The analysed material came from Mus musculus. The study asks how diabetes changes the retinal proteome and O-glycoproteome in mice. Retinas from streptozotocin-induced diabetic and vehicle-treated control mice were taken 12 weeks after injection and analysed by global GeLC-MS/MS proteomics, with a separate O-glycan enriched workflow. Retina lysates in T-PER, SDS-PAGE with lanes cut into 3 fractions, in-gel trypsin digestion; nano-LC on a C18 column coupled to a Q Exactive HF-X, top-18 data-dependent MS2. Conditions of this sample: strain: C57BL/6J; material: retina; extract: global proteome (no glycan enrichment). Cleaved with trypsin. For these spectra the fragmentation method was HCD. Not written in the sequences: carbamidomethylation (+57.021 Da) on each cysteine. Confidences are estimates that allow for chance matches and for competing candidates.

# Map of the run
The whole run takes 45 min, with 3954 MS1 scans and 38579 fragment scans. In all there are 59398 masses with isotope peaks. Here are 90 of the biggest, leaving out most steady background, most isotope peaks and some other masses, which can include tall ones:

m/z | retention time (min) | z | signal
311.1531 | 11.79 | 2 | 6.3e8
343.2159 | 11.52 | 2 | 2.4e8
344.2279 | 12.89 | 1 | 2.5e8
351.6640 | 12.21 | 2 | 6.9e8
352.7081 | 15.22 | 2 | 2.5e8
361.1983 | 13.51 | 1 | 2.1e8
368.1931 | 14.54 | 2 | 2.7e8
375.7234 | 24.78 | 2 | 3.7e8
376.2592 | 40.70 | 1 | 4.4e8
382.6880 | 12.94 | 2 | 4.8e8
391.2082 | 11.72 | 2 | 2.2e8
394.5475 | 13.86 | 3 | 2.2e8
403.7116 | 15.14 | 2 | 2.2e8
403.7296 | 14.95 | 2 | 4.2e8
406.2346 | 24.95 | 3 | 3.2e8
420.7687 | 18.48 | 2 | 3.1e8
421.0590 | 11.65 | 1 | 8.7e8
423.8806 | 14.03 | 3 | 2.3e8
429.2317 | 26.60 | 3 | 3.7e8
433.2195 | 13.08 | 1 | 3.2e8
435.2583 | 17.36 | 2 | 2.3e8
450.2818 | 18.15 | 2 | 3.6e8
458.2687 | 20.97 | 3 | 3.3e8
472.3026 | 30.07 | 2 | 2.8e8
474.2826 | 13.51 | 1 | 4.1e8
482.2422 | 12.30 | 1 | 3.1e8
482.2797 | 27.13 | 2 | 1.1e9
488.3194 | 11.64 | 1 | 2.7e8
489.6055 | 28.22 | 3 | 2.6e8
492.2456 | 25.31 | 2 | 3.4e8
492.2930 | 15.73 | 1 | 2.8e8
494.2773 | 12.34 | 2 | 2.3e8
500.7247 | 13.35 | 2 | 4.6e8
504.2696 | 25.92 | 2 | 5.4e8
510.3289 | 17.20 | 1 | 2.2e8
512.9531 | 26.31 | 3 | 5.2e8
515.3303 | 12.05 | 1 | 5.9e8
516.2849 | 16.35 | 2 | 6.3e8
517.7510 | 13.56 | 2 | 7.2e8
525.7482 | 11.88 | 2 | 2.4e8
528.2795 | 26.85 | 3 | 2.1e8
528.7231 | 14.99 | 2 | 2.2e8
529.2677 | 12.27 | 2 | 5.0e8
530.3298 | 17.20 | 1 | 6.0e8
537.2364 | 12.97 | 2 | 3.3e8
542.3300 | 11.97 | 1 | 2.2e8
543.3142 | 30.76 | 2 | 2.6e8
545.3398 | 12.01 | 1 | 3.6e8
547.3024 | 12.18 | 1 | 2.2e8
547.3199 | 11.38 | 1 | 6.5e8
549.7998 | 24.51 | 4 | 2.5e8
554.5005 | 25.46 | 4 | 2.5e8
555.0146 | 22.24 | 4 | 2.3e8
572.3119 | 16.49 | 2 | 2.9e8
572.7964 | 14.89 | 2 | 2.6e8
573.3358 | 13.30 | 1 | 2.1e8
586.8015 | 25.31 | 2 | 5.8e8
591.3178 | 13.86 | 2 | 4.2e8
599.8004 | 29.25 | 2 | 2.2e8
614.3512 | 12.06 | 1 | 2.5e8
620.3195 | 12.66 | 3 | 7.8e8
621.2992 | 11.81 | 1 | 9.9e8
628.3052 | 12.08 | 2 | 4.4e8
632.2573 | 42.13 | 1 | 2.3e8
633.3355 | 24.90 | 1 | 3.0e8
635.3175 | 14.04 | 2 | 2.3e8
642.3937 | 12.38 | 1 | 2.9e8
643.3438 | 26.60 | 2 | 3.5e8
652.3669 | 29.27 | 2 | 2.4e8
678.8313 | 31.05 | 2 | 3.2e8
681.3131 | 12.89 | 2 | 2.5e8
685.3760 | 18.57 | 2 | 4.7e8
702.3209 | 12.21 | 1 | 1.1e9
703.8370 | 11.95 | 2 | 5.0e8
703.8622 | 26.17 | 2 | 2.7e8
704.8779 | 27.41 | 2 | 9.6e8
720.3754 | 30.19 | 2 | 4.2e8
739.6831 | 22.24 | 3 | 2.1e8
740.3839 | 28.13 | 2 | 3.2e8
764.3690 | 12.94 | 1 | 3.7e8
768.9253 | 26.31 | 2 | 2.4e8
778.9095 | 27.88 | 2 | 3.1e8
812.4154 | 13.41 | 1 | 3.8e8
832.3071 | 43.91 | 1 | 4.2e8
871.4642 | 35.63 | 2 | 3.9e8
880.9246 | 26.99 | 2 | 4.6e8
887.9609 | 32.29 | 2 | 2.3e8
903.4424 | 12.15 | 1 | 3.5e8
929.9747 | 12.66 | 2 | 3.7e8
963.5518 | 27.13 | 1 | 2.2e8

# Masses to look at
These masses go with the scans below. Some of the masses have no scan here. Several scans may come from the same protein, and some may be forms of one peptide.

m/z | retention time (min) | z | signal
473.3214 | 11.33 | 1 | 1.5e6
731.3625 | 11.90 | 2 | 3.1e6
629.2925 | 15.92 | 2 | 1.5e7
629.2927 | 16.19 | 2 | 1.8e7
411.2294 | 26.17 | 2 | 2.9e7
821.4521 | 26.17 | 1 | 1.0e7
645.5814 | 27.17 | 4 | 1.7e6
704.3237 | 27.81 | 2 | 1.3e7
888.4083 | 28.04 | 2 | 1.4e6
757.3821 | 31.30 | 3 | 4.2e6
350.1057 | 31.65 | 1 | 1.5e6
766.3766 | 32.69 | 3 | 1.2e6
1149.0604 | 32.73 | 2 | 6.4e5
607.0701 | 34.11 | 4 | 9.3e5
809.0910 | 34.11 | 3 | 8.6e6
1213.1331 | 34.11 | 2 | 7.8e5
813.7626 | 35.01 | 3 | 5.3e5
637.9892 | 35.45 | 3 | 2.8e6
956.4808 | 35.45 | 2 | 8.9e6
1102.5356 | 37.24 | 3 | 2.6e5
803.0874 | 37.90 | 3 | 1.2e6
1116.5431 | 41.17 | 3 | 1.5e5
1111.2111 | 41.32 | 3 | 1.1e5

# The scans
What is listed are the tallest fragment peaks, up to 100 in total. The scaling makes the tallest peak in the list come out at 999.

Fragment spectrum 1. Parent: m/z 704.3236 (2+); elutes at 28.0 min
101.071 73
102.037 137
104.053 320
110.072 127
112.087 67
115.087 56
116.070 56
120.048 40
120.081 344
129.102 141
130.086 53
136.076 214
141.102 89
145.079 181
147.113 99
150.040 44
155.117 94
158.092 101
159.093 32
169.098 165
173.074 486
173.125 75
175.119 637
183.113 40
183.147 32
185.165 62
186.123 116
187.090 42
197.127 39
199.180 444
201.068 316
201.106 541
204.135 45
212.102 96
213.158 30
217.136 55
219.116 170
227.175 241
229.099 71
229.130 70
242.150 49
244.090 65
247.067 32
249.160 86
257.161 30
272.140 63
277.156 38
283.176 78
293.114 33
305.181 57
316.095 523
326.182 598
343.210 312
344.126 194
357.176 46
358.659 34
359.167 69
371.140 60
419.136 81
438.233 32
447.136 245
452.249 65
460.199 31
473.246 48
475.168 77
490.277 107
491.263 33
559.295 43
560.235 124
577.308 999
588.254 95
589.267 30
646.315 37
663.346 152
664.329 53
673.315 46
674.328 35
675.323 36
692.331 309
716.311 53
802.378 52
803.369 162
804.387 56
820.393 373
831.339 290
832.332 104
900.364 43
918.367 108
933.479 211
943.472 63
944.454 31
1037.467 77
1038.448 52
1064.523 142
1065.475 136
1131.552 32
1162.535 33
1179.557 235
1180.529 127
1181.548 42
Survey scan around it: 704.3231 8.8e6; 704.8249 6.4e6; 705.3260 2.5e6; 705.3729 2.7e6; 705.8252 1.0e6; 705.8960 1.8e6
Assigned peaks: none
Peptide: no reliable match

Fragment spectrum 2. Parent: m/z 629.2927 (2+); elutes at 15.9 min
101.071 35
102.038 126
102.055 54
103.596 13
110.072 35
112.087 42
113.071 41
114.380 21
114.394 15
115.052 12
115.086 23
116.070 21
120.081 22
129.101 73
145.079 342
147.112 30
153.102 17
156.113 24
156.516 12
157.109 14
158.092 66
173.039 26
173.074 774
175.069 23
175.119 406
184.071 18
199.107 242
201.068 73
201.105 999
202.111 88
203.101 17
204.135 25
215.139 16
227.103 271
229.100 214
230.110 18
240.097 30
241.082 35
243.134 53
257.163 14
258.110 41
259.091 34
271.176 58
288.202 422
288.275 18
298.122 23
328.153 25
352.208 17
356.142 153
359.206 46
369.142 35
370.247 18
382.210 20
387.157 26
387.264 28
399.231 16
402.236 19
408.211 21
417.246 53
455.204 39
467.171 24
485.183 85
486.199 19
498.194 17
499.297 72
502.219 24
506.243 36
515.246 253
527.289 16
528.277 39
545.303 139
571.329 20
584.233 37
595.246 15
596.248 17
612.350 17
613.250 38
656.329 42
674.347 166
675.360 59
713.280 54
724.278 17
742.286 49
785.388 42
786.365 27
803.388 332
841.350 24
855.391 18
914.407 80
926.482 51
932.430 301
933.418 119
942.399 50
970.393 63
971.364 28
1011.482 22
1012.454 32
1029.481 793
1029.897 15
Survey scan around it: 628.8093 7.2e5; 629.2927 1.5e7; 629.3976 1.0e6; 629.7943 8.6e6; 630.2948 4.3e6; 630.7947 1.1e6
Assigned peaks: none
Peptide: unknown

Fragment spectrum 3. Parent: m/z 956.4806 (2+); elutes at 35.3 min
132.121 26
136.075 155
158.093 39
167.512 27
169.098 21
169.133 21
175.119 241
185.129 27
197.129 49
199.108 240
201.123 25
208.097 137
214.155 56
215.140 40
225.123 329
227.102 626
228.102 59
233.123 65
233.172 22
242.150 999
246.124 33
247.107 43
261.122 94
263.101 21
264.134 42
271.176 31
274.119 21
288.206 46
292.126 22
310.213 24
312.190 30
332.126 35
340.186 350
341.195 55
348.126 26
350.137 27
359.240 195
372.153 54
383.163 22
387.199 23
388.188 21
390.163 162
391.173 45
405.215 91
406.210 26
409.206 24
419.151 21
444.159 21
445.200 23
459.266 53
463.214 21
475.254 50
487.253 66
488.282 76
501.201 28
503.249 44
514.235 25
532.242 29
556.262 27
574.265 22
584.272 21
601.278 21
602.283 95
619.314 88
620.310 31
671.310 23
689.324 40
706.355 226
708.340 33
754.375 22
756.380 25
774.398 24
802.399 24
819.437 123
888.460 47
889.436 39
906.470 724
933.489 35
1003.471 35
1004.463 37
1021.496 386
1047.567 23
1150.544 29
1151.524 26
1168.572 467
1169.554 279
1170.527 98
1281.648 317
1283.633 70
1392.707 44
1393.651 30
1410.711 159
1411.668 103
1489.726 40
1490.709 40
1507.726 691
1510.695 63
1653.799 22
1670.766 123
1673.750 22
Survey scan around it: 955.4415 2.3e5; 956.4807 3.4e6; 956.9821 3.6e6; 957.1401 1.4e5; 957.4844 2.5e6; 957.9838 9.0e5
Assigned peaks:
y1: 175.12
y2: 288.21
y3: 359.24
y4: 488.28
y6: 706.36
y7: 819.44
y8: 906.47
y9: 1021.50
y10: 1168.57
y11: 1281.65
y13 2+: 754.38
b2: 242.15
b3: 405.22
y1-NH3: 158.09
y2-NH3: 271.18
y6-NH3: 689.32
y8-H2O: 888.46
y8-NH3: 889.44
y9-NH3: 1004.46
y10-H2O: 1150.54
y13-H2O: 1489.73
y13-NH3: 1490.71
b2-NH3: 225.12
b3-H2O: 387.20
b3-NH3: 388.19
a2: 214.16
int AL: 185.13
int PE-CO: 199.11
int SL: 201.12
int PE: 227.10
int YP: 261.12
int FD: 263.10
int QY-CO: 264.13
int QY: 292.13
int MEA: 332.13
int PEL: 340.19
int FDS: 350.14
int YPE-H2O: 372.15
int YPE: 390.16
int PELF: 487.25
int YPEL: 503.25
int PELFD: 602.28
imm. Y: 136.08
Peptide: LQYPELFDSLSMEALR - very high

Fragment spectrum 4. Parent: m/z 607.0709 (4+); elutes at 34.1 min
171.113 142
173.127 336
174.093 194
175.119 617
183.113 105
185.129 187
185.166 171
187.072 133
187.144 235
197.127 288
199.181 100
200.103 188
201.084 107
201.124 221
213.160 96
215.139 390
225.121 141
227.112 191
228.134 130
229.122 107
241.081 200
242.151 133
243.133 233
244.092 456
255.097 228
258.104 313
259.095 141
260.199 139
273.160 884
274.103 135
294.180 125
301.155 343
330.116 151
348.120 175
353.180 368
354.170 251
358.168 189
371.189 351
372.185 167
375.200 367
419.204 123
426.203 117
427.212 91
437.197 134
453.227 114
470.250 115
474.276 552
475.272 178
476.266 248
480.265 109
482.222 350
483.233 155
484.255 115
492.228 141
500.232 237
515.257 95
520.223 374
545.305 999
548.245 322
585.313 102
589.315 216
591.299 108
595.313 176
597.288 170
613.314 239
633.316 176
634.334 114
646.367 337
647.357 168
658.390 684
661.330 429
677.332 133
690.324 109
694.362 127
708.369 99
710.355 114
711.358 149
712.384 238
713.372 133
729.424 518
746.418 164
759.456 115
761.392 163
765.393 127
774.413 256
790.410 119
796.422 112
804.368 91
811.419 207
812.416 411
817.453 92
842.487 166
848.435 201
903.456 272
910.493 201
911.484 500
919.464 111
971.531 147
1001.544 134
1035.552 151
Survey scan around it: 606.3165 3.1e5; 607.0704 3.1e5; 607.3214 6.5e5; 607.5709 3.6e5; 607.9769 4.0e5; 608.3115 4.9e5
Assigned peaks:
y1: 175.12
y3: 375.20
y4: 474.28
y5: 545.31
y5 2+: 273.16
y6: 658.39
y7: 729.42
b2: 243.13
b3: 371.19
b4: 500.23
b5: 613.31
b6: 712.38
b8: 911.48
y3-NH3: 358.17
y4-NH3 2+: 229.12
y17-H2O 2+: 848.44
b2-H2O: 225.12
b3-H2O: 353.18
b3-NH3: 354.17
b4-H2O: 482.22
b5-H2O: 595.31
a2: 215.14
int AVA: 242.15
int SGE: 274.10
Peptide: ELQELVQAQAASGEELALAVAER - very high

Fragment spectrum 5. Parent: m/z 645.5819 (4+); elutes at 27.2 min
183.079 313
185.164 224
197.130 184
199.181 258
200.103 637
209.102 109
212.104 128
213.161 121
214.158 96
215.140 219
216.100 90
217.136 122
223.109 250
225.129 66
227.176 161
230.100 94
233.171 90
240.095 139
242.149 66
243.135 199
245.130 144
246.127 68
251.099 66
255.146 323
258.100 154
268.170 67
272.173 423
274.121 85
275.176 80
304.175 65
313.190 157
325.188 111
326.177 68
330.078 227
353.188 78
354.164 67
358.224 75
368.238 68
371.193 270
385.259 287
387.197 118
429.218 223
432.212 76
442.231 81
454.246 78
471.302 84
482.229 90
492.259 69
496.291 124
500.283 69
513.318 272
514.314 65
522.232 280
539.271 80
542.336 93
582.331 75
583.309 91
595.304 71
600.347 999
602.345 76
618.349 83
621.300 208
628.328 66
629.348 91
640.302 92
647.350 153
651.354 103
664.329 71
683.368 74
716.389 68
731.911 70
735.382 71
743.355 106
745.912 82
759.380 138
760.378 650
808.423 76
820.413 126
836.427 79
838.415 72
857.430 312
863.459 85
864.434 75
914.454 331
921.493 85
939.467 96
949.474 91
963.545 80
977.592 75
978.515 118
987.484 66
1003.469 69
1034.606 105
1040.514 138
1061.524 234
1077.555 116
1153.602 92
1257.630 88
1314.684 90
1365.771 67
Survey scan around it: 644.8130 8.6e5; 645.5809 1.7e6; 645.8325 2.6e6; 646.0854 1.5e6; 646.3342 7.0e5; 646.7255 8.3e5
Assigned peaks:
y2: 272.17
y3: 385.26
y4: 513.32
y5: 600.35
y6: 760.38
y7: 857.43
y7 2+: 429.22
y8: 914.45
y9: 1061.52
y11: 1257.63
y12: 1314.68
b2: 200.10
b3: 313.19
b4: 442.23
b6: 683.37
y2-NH3: 255.15
y4-NH3: 496.29
y5-H2O: 582.33
y6-NH3: 743.36
b2-NH3: 183.08
int PV: 197.13
int QL-CO: 214.16
int LT: 215.14
int SQ: 216.10
int QL: 242.15
int LE: 243.14
int QLE: 371.19
Peptide: AQLEQLTTKDHGPVFGPCSQLPR - very high

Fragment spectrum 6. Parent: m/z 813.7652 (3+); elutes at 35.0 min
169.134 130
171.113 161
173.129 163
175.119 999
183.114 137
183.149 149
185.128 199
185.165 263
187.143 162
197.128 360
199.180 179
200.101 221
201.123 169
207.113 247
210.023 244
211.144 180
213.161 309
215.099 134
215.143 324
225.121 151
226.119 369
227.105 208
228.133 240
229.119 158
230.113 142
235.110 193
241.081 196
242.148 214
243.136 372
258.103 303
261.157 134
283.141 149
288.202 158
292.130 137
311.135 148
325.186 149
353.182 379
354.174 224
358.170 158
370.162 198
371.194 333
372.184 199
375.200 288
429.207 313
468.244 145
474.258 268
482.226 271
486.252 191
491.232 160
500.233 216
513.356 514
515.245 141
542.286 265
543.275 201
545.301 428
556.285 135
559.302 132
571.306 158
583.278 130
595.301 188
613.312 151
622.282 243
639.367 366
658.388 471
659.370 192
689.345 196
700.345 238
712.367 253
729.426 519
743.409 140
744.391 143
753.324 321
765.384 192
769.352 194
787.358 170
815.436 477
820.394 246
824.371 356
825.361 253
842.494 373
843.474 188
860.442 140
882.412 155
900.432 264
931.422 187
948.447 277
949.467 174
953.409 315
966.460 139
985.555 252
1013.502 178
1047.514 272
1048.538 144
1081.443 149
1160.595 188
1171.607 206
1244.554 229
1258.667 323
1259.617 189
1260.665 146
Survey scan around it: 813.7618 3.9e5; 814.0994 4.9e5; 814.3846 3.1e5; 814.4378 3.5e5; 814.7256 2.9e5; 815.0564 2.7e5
Compared with scan 4, this peptide measures about 14.02 Da heavier. Shared peaks include that scan's b3, b4, b5, y1, y3, y5, y6 and y7.
Assigned peaks:
y1: 175.12
y3: 375.20
y4: 474.26
y5: 545.30
y6: 658.39
y7: 729.43
y8: 842.49
y9: 985.56
y12: 1258.67
b2: 243.14
b3: 371.19
b4: 500.23
b5: 613.31
y3-NH3: 358.17
y4-NH3 2+: 229.12
b2-H2O: 225.12
b3-H2O: 353.18
b4-H2O: 482.23
b5-H2O: 595.30
a2: 215.14
int AAS: 230.11
int AVA: 242.15
Peptide: ELQELVQAQAASGEE[+14.0157]LALAVAER - moderate; alternatively ELQELVQAQAASGE[+14.0157]ELALAVAER - very low
The peaks do not settle the modification site.

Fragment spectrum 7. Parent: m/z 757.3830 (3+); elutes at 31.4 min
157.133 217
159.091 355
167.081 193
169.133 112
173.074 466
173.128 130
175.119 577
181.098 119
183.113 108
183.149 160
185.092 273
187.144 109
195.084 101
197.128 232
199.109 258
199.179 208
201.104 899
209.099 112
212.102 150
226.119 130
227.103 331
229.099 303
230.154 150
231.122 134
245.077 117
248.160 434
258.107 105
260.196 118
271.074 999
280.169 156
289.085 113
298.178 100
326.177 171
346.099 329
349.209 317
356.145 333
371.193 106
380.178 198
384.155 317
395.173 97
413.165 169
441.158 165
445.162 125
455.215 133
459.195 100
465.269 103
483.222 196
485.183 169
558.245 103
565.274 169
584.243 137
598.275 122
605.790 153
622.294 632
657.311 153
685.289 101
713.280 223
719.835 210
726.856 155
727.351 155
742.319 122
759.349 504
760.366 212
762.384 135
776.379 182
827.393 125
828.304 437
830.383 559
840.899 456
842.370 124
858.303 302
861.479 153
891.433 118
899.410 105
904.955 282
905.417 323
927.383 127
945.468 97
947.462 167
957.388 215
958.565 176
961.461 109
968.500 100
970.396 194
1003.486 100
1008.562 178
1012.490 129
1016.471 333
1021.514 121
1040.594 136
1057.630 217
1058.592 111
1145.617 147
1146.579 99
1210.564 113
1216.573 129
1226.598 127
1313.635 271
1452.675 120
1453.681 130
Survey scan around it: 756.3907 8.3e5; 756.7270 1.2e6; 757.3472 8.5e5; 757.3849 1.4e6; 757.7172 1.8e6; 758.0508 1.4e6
Assigned peaks:
y2: 248.16
y3: 349.21
b5: 584.24
b6: 713.28
b12 2+: 719.84
b13 2+: 776.38
b14 2+: 840.90
b16 2+: 961.46
y2-H2O: 230.15
b2-CH4SO: 183.11
b2-H2O: 229.10
b17-NH3 2+: 1003.49
a6: 685.29
Peptide: M[+15.9949]VPE[-18.0106]EEQELRAQLEQLTTK - very low; alternatively M[+15.9949]VPEE[-18.0106]EQELRAQLEQLTTK - very low; alternatively M[+15.9949]VPEEE[-18.0106]QELRAQLEQLTTK - very low
The peaks do not settle the modification site.

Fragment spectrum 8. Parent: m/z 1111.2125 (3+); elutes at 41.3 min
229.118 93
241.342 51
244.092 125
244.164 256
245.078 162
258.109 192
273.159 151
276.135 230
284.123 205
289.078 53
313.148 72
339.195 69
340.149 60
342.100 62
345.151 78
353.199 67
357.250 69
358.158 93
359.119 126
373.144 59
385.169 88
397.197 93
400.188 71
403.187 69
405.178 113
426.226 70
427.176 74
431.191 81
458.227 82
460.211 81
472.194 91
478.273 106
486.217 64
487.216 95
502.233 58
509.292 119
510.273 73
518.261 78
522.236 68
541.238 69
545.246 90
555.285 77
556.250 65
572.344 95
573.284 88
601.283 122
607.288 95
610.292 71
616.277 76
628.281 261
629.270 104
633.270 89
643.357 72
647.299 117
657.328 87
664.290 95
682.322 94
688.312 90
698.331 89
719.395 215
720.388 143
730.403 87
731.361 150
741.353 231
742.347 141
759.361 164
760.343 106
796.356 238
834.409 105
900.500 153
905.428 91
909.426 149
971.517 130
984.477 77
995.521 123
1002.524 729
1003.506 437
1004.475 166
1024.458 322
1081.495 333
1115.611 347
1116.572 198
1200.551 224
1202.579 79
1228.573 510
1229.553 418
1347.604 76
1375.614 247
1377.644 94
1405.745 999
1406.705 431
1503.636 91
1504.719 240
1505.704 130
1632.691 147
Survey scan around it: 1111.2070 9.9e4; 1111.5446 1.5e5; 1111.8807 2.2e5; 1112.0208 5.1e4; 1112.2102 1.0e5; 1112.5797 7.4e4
Assigned peaks:
y2: 244.16
y3: 357.25
y6: 572.34
y7: 719.40
y10: 1002.52
y11: 1115.61
b2: 273.16
b4: 509.29
b7: 796.36
b9: 1024.46
b10: 1081.50
b11: 1228.57
b12: 1375.61
b12 2+: 688.31
int PAD: 284.12
int EID-H2O: 340.15
int EID: 358.16
int DEN: 359.12
int FQE: 405.18
int PADF: 431.19
int QEID: 486.22
int FQEI: 518.26
Peptide: [+26.0157]-VFVHGDDLDGFFQEIDENILPADFGGTLPK - low

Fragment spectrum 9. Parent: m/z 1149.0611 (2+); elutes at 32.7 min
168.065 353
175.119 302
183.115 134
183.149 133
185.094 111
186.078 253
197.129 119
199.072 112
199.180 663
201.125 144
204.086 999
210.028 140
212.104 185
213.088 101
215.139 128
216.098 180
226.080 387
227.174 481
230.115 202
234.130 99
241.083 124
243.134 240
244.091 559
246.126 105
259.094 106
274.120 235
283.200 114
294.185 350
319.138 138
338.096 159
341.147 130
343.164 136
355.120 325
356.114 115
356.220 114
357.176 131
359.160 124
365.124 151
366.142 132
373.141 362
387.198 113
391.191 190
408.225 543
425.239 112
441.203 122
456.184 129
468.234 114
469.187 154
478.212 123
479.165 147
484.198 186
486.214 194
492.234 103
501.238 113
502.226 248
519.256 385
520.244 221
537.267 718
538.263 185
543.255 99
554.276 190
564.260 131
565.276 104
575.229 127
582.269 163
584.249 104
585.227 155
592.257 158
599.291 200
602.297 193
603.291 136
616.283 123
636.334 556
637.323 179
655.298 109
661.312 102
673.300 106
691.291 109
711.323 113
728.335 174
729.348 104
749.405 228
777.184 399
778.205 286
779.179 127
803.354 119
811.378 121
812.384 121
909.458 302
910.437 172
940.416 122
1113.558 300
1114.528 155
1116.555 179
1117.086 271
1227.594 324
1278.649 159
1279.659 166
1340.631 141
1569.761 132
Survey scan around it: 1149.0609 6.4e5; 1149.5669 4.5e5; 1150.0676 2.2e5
Assigned peaks:
y2: 294.19
y3: 408.23
y4: 537.27
y5: 636.33
y6: 749.41
y7: 909.46
y9: 1113.56
y10: 1227.59
y13: 1569.76
b2: 227.17
b3: 356.22
b6: 728.34
y3-NH3: 391.19
y4-H2O: 519.26
y4-NH3: 520.24
b5-NH3: 582.27
b6-NH3: 711.32
b7-H2O: 811.38
b8-NH3: 940.42
a2: 199.18
int NGF: 319.14
int VEN: 343.16
int LEN: 357.18
int GFCI: 478.21
b7-H2O M+1: 812.38
Peptide: LLENEETQINGFCIVENFK - very high

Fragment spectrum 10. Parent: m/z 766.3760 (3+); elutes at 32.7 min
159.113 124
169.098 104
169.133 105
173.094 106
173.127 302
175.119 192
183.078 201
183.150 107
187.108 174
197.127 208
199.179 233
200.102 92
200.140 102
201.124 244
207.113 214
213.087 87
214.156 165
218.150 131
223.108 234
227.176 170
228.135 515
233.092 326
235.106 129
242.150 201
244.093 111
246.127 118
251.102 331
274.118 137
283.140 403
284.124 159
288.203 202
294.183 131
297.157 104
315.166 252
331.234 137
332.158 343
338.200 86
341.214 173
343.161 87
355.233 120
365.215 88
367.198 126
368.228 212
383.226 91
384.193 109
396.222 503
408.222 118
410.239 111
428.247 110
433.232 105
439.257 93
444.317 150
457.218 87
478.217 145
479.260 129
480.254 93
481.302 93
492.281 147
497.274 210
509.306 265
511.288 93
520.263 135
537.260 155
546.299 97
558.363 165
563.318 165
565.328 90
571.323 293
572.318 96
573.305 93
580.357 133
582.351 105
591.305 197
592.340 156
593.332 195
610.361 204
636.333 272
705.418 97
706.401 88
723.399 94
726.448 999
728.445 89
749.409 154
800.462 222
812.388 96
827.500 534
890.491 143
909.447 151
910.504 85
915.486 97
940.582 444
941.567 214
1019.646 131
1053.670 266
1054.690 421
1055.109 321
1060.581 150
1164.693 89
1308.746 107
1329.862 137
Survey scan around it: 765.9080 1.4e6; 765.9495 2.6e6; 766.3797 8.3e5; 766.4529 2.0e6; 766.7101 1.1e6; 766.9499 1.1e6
Same neutral mass as scan 9, at another charge and at about the same time. The peaks in common include that scan's b2, y2, y3, y4, y5, y6 and y7.
Assigned peaks:
y2: 294.18
y3: 408.22
y4: 537.26
y5: 636.33
y6: 749.41
y7: 909.45
b2: 227.18
a2: 199.18
Peptide: LLENEETQINGFCIVENFK - high

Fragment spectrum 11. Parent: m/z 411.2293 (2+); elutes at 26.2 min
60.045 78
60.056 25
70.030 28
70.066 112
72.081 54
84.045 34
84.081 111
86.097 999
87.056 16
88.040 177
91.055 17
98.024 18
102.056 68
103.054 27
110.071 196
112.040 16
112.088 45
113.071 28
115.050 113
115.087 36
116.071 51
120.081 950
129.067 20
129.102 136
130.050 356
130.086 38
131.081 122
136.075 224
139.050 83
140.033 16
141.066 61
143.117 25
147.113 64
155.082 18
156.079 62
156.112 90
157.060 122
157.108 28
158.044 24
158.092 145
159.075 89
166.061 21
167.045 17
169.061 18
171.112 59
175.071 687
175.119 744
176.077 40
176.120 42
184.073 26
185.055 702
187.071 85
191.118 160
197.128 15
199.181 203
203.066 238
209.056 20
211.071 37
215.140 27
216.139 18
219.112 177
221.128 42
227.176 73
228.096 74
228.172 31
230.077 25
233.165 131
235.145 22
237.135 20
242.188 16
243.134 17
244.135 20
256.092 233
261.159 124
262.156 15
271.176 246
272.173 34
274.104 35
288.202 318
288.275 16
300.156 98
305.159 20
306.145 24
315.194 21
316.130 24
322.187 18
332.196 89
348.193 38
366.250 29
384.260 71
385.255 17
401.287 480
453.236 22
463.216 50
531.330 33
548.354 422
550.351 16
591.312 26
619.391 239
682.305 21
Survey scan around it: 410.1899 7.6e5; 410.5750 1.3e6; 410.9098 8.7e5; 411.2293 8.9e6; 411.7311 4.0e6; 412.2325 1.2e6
Assigned peaks:
y1: 175.12
y2: 288.20
y3: 401.29
y4: 548.35
y5: 619.39
b2: 203.07
b3: 274.10
y1-H2O: 157.11
y1-NH3: 158.09
y2-NH3: 271.18
y3-NH3: 384.26
y4-NH3: 531.33
b2-H2O: 185.06
b3-H2O: 256.09
a1: 88.04
a2: 175.07
int SA-CO: 131.08
int SA-H2O: 141.07
int SA: 159.08
int AF-CO: 191.12
int LL-CO: 199.18
int AF: 219.11
int LL: 227.18
int FL-CO: 233.17
int FL: 261.16
int SAF: 306.15
int AFL: 332.20
imm. S: 60.05
imm. L/I: 86.10
imm. R-NH3: 112.09
imm. F: 120.08
a2 M+1: 176.08
y1 M+1: 176.12
Peptide: DSAFLLR - very high

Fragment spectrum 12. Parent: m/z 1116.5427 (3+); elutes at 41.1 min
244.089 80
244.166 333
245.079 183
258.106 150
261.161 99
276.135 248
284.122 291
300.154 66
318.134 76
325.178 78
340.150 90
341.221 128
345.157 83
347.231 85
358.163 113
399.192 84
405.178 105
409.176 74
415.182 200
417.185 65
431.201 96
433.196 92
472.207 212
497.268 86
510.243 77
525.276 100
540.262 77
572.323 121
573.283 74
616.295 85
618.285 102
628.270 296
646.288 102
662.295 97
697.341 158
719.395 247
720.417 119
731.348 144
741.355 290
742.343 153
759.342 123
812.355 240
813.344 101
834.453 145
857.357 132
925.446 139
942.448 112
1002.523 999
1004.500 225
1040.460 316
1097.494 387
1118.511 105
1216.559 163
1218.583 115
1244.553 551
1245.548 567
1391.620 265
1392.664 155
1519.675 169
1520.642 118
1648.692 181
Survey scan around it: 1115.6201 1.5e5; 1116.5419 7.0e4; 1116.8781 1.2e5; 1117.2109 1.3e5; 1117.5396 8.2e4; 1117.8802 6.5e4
Assigned peaks:
y2: 244.17
y7: 719.40
y10: 1002.52
b4: 525.28
b6: 697.34
b7: 812.36
b8: 925.45
b9: 1040.46
b10: 1097.49
b11: 1244.55
b12: 1391.62
b13: 1519.68
a2: 261.16
a11: 1216.56
int PAD: 284.12
int FQE: 405.18
b11 M+1: 1245.55
Peptide: [+42.0106]-VFVHGDDLDGFFQEIDENILPADFGGTLPK - low

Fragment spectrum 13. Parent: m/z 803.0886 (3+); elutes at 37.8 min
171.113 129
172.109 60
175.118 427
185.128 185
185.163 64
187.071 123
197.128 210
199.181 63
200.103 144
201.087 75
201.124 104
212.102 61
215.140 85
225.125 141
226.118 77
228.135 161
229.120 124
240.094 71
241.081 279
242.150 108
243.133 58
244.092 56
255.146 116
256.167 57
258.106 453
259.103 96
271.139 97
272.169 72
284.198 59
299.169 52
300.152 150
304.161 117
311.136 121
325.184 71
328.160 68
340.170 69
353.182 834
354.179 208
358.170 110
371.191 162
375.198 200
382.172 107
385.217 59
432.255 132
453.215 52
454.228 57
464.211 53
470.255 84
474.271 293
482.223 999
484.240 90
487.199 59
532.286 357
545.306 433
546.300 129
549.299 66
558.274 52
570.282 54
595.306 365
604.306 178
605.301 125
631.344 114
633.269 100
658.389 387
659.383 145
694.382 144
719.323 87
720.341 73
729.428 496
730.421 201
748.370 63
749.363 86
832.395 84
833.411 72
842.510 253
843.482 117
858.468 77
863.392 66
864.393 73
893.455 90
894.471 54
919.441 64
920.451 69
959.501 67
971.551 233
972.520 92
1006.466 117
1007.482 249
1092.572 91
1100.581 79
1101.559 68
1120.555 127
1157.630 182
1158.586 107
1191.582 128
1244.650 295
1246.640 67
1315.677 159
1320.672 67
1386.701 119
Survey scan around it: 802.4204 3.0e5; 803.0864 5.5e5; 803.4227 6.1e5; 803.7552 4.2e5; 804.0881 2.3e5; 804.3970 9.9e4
Assigned peaks: none
Peptide: no confident match

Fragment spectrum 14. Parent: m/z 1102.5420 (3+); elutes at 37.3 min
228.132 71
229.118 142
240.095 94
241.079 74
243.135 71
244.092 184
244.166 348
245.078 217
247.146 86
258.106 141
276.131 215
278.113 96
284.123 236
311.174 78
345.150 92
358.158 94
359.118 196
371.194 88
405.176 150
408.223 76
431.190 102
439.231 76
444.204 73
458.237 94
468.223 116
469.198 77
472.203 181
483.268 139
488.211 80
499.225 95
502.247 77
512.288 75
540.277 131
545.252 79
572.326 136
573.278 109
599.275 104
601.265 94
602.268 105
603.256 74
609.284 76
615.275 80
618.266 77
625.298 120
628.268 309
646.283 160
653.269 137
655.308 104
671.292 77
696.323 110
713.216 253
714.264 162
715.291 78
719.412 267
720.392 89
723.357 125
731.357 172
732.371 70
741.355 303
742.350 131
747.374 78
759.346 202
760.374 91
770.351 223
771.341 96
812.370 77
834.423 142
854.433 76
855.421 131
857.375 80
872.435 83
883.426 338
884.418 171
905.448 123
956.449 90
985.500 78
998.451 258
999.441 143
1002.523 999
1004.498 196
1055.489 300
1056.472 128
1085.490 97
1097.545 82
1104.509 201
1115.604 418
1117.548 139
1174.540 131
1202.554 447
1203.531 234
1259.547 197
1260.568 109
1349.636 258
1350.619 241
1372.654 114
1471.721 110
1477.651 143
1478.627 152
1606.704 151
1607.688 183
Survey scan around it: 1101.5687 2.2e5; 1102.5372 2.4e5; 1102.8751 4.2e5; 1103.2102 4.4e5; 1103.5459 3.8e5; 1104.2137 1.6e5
Assigned peaks:
y2: 244.17
y7: 719.41
y8: 834.42
y10: 1002.52
y11: 1115.60
b2: 247.15
b4: 483.27
b6: 655.31
b7: 770.35
b8: 883.43
b9: 998.45
b10: 1055.49
b11: 1202.55
b12: 1349.64
b13: 1477.65
b14: 1606.70
y10-NH3: 985.50
y20-NH3 2+: 1117.55
y27-H2O 2+: 1471.72
a7: 742.35
int PAD: 284.12
int EID: 358.16
int DEN: 359.12
int QEI: 371.19
int FQE: 405.18
int PADF: 431.19
int IDEN: 472.20
int PADFG: 488.21
Peptide: VFVHGDDLDGFFQEIDENILPADFGGTLPK - very high

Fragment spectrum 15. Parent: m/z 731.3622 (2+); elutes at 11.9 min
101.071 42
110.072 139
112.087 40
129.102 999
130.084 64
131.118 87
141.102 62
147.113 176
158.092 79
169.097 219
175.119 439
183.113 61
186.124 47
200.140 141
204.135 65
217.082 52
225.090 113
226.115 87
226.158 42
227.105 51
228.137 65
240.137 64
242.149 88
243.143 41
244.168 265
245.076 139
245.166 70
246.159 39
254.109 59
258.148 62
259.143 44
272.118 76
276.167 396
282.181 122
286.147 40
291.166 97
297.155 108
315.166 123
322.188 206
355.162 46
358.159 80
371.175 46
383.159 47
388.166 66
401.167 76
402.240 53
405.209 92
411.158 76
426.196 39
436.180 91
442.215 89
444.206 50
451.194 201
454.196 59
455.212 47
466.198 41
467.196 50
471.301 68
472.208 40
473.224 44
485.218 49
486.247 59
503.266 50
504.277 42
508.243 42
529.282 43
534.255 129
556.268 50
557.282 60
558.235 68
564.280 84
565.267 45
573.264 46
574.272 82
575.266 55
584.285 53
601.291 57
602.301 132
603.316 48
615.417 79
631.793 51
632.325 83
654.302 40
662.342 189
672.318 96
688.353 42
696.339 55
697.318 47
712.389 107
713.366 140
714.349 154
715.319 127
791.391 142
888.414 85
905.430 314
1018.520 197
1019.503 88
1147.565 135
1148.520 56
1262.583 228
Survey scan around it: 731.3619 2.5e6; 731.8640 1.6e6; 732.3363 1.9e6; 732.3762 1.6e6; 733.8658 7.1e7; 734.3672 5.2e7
Assigned peaks:
y1: 175.12
y2: 276.17
y3: 405.21
y4: 534.26
y5: 662.34
y6: 791.39
y7: 905.43
y8: 1018.52
y9: 1147.57
y9 2+: 574.27
y10: 1262.58
y10 2+: 631.79
b2: 200.14
b3: 315.17
b4: 444.21
b5: 557.28
y1-NH3: 158.09
y2-NH3: 259.14
y7-NH3: 888.41
y9-H2O 2+: 565.27
b2-NH3: 183.11
b3-H2O: 297.16
b4-H2O: 426.20
b6-NH3: 654.30
int DEL: 358.16
imm. R-NH3: 112.09
Peptide: AKDELNEKEETR - very high

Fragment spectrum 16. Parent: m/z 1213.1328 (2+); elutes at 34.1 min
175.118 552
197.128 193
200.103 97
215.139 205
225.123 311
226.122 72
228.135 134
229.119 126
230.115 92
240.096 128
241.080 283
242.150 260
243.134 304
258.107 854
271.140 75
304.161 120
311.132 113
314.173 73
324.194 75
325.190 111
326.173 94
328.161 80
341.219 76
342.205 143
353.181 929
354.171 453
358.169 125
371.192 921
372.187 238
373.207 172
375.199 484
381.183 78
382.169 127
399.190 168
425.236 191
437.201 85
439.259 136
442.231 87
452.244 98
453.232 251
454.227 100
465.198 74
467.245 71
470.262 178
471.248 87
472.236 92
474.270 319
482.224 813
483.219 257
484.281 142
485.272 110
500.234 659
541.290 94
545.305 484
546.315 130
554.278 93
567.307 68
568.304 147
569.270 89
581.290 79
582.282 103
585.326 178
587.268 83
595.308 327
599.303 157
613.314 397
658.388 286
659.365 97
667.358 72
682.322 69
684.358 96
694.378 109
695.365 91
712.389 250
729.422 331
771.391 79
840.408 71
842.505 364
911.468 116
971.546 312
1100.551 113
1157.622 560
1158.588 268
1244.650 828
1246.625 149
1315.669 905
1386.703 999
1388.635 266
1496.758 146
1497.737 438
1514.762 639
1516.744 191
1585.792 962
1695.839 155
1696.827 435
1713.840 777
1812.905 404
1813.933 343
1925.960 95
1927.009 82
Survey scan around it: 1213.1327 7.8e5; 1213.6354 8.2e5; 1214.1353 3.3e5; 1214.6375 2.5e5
Same neutral mass as scan 4, at another charge and at about the same time. Recurring here: that scan's b6, b8, y1, y3, y4, y5, y6 and y7.
Assigned peaks:
y1: 175.12
y2: 304.16
y3: 375.20
y4: 474.27
y5: 545.31
y6: 658.39
y7: 729.42
y8: 842.51
y9: 971.55
y11: 1157.62
y12: 1244.65
y13: 1315.67
y14: 1386.70
y15: 1514.76
y16: 1585.79
b2: 243.13
b3: 371.19
b4: 500.23
b5: 613.31
b6: 712.39
b8: 911.47
b16: 1696.83
y3-NH3: 358.17
y15-H2O: 1496.76
y15-NH3: 1497.74
y17-H2O: 1695.84
b2-H2O: 225.12
b3-H2O: 353.18
b3-NH3: 354.17
b4-H2O: 482.22
b5-H2O: 595.31
b6-H2O: 694.38
b6-NH3: 695.37
a2: 215.14
a4: 472.24
a5: 585.33
int QA: 200.10
int VQ: 228.14
int AAS: 230.12
int QE-H2O: 240.10
int LQ: 242.15
int QE: 258.11
int AQA: 271.14
int QAQ: 328.16
int LVQ: 341.22
int QELV: 470.26
Peptide: ELQELVQAQAASGEELALAVAER - very high

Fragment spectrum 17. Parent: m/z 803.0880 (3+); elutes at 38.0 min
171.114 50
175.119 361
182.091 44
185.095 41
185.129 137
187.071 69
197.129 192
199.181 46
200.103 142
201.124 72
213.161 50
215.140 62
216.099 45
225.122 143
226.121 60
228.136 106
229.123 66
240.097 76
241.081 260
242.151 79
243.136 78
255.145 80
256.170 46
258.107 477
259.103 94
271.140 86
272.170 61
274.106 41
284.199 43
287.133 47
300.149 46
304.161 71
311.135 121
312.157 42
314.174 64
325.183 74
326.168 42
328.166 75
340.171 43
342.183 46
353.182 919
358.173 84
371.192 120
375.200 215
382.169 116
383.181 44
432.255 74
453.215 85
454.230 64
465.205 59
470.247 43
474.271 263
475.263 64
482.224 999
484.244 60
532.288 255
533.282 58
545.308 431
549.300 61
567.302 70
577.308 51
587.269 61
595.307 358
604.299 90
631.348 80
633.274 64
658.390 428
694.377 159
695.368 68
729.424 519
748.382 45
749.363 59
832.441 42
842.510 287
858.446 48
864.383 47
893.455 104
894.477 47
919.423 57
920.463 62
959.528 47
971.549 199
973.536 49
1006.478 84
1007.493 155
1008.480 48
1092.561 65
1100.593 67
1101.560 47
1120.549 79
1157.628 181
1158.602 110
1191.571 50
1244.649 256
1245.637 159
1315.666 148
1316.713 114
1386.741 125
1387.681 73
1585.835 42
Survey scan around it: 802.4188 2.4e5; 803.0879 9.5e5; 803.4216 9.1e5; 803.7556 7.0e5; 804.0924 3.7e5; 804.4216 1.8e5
Assigned peaks: none
Peptide: none found

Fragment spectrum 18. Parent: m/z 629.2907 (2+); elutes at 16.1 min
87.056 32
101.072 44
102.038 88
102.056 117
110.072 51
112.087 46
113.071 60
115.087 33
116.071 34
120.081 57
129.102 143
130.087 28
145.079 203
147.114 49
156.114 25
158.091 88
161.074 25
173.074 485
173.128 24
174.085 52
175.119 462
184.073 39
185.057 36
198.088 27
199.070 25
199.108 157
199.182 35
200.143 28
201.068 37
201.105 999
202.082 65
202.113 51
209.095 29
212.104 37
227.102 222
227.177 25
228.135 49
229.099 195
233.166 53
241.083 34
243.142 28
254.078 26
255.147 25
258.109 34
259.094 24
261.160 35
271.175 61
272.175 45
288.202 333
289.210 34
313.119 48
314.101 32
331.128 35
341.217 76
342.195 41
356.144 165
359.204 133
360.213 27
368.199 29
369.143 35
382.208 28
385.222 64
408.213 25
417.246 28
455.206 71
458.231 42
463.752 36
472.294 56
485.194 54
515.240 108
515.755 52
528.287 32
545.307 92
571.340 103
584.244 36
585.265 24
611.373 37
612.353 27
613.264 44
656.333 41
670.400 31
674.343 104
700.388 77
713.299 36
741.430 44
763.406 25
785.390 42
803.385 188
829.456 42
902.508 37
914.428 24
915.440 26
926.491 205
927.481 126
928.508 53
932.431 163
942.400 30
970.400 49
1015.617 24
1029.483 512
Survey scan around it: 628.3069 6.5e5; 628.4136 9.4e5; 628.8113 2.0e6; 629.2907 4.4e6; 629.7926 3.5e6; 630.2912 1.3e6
Assigned peaks: none
Peptide: unknown

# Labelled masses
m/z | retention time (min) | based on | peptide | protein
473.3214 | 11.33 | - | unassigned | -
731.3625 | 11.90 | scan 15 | AKDELNEKEETR | Rlbp1
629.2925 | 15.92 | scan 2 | unassigned | -
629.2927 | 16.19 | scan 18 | unassigned | -
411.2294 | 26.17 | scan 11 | DSAFLLR | Rlbp1
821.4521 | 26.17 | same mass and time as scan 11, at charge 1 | DSAFLLR | Rlbp1
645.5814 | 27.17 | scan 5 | AQLEQLTTKDHGPVFGPCSQLPR | Rlbp1
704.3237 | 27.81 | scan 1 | unassigned | -
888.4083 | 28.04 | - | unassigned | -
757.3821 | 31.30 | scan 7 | M[+15.9949]VPE[-18.0106]EEQELRAQLEQLTTK (only a guess) | Rlbp1, if the peptide is right
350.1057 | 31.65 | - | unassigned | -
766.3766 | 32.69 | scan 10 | LLENEETQINGFCIVENFK | Rlbp1
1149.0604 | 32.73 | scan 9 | LLENEETQINGFCIVENFK | Rlbp1
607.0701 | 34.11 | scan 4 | ELQELVQAQAASGEELALAVAER | Rlbp1
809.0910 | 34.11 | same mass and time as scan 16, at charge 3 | ELQELVQAQAASGEELALAVAER | Rlbp1
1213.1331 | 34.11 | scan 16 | ELQELVQAQAASGEELALAVAER | Rlbp1
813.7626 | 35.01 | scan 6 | ELQELVQAQAASGEE[+14.0157]LALAVAER (site uncertain) | Rlbp1
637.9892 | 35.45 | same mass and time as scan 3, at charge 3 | LQYPELFDSLSMEALR | Rlbp1
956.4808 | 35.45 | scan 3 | LQYPELFDSLSMEALR | Rlbp1
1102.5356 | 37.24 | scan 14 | VFVHGDDLDGFFQEIDENILPADFGGTLPK | Rlbp1
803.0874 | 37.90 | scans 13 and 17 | unassigned | -
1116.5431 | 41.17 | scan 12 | [+42.0106]-VFVHGDDLDGFFQEIDENILPADFGGTLPK (only a guess) | Rlbp1, if the peptide is right
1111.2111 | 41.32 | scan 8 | [+26.0157]-VFVHGDDLDGFFQEIDENILPADFGGTLPK (only a guess) | Rlbp1, if the peptide is right

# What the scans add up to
- Scans 3, 4, 5, 6, 9, 10, 11, 14, 15 and 16: 7 peptides of Retinaldehyde-binding protein 1 (Rlbp1, Q9Z275). These scans cover residues 20-42, 48-59, 65-87, 92-98, 122-137, 187-205 and 266-295 of its 317 residues. Scans 7, 8 and 12 may belong here too.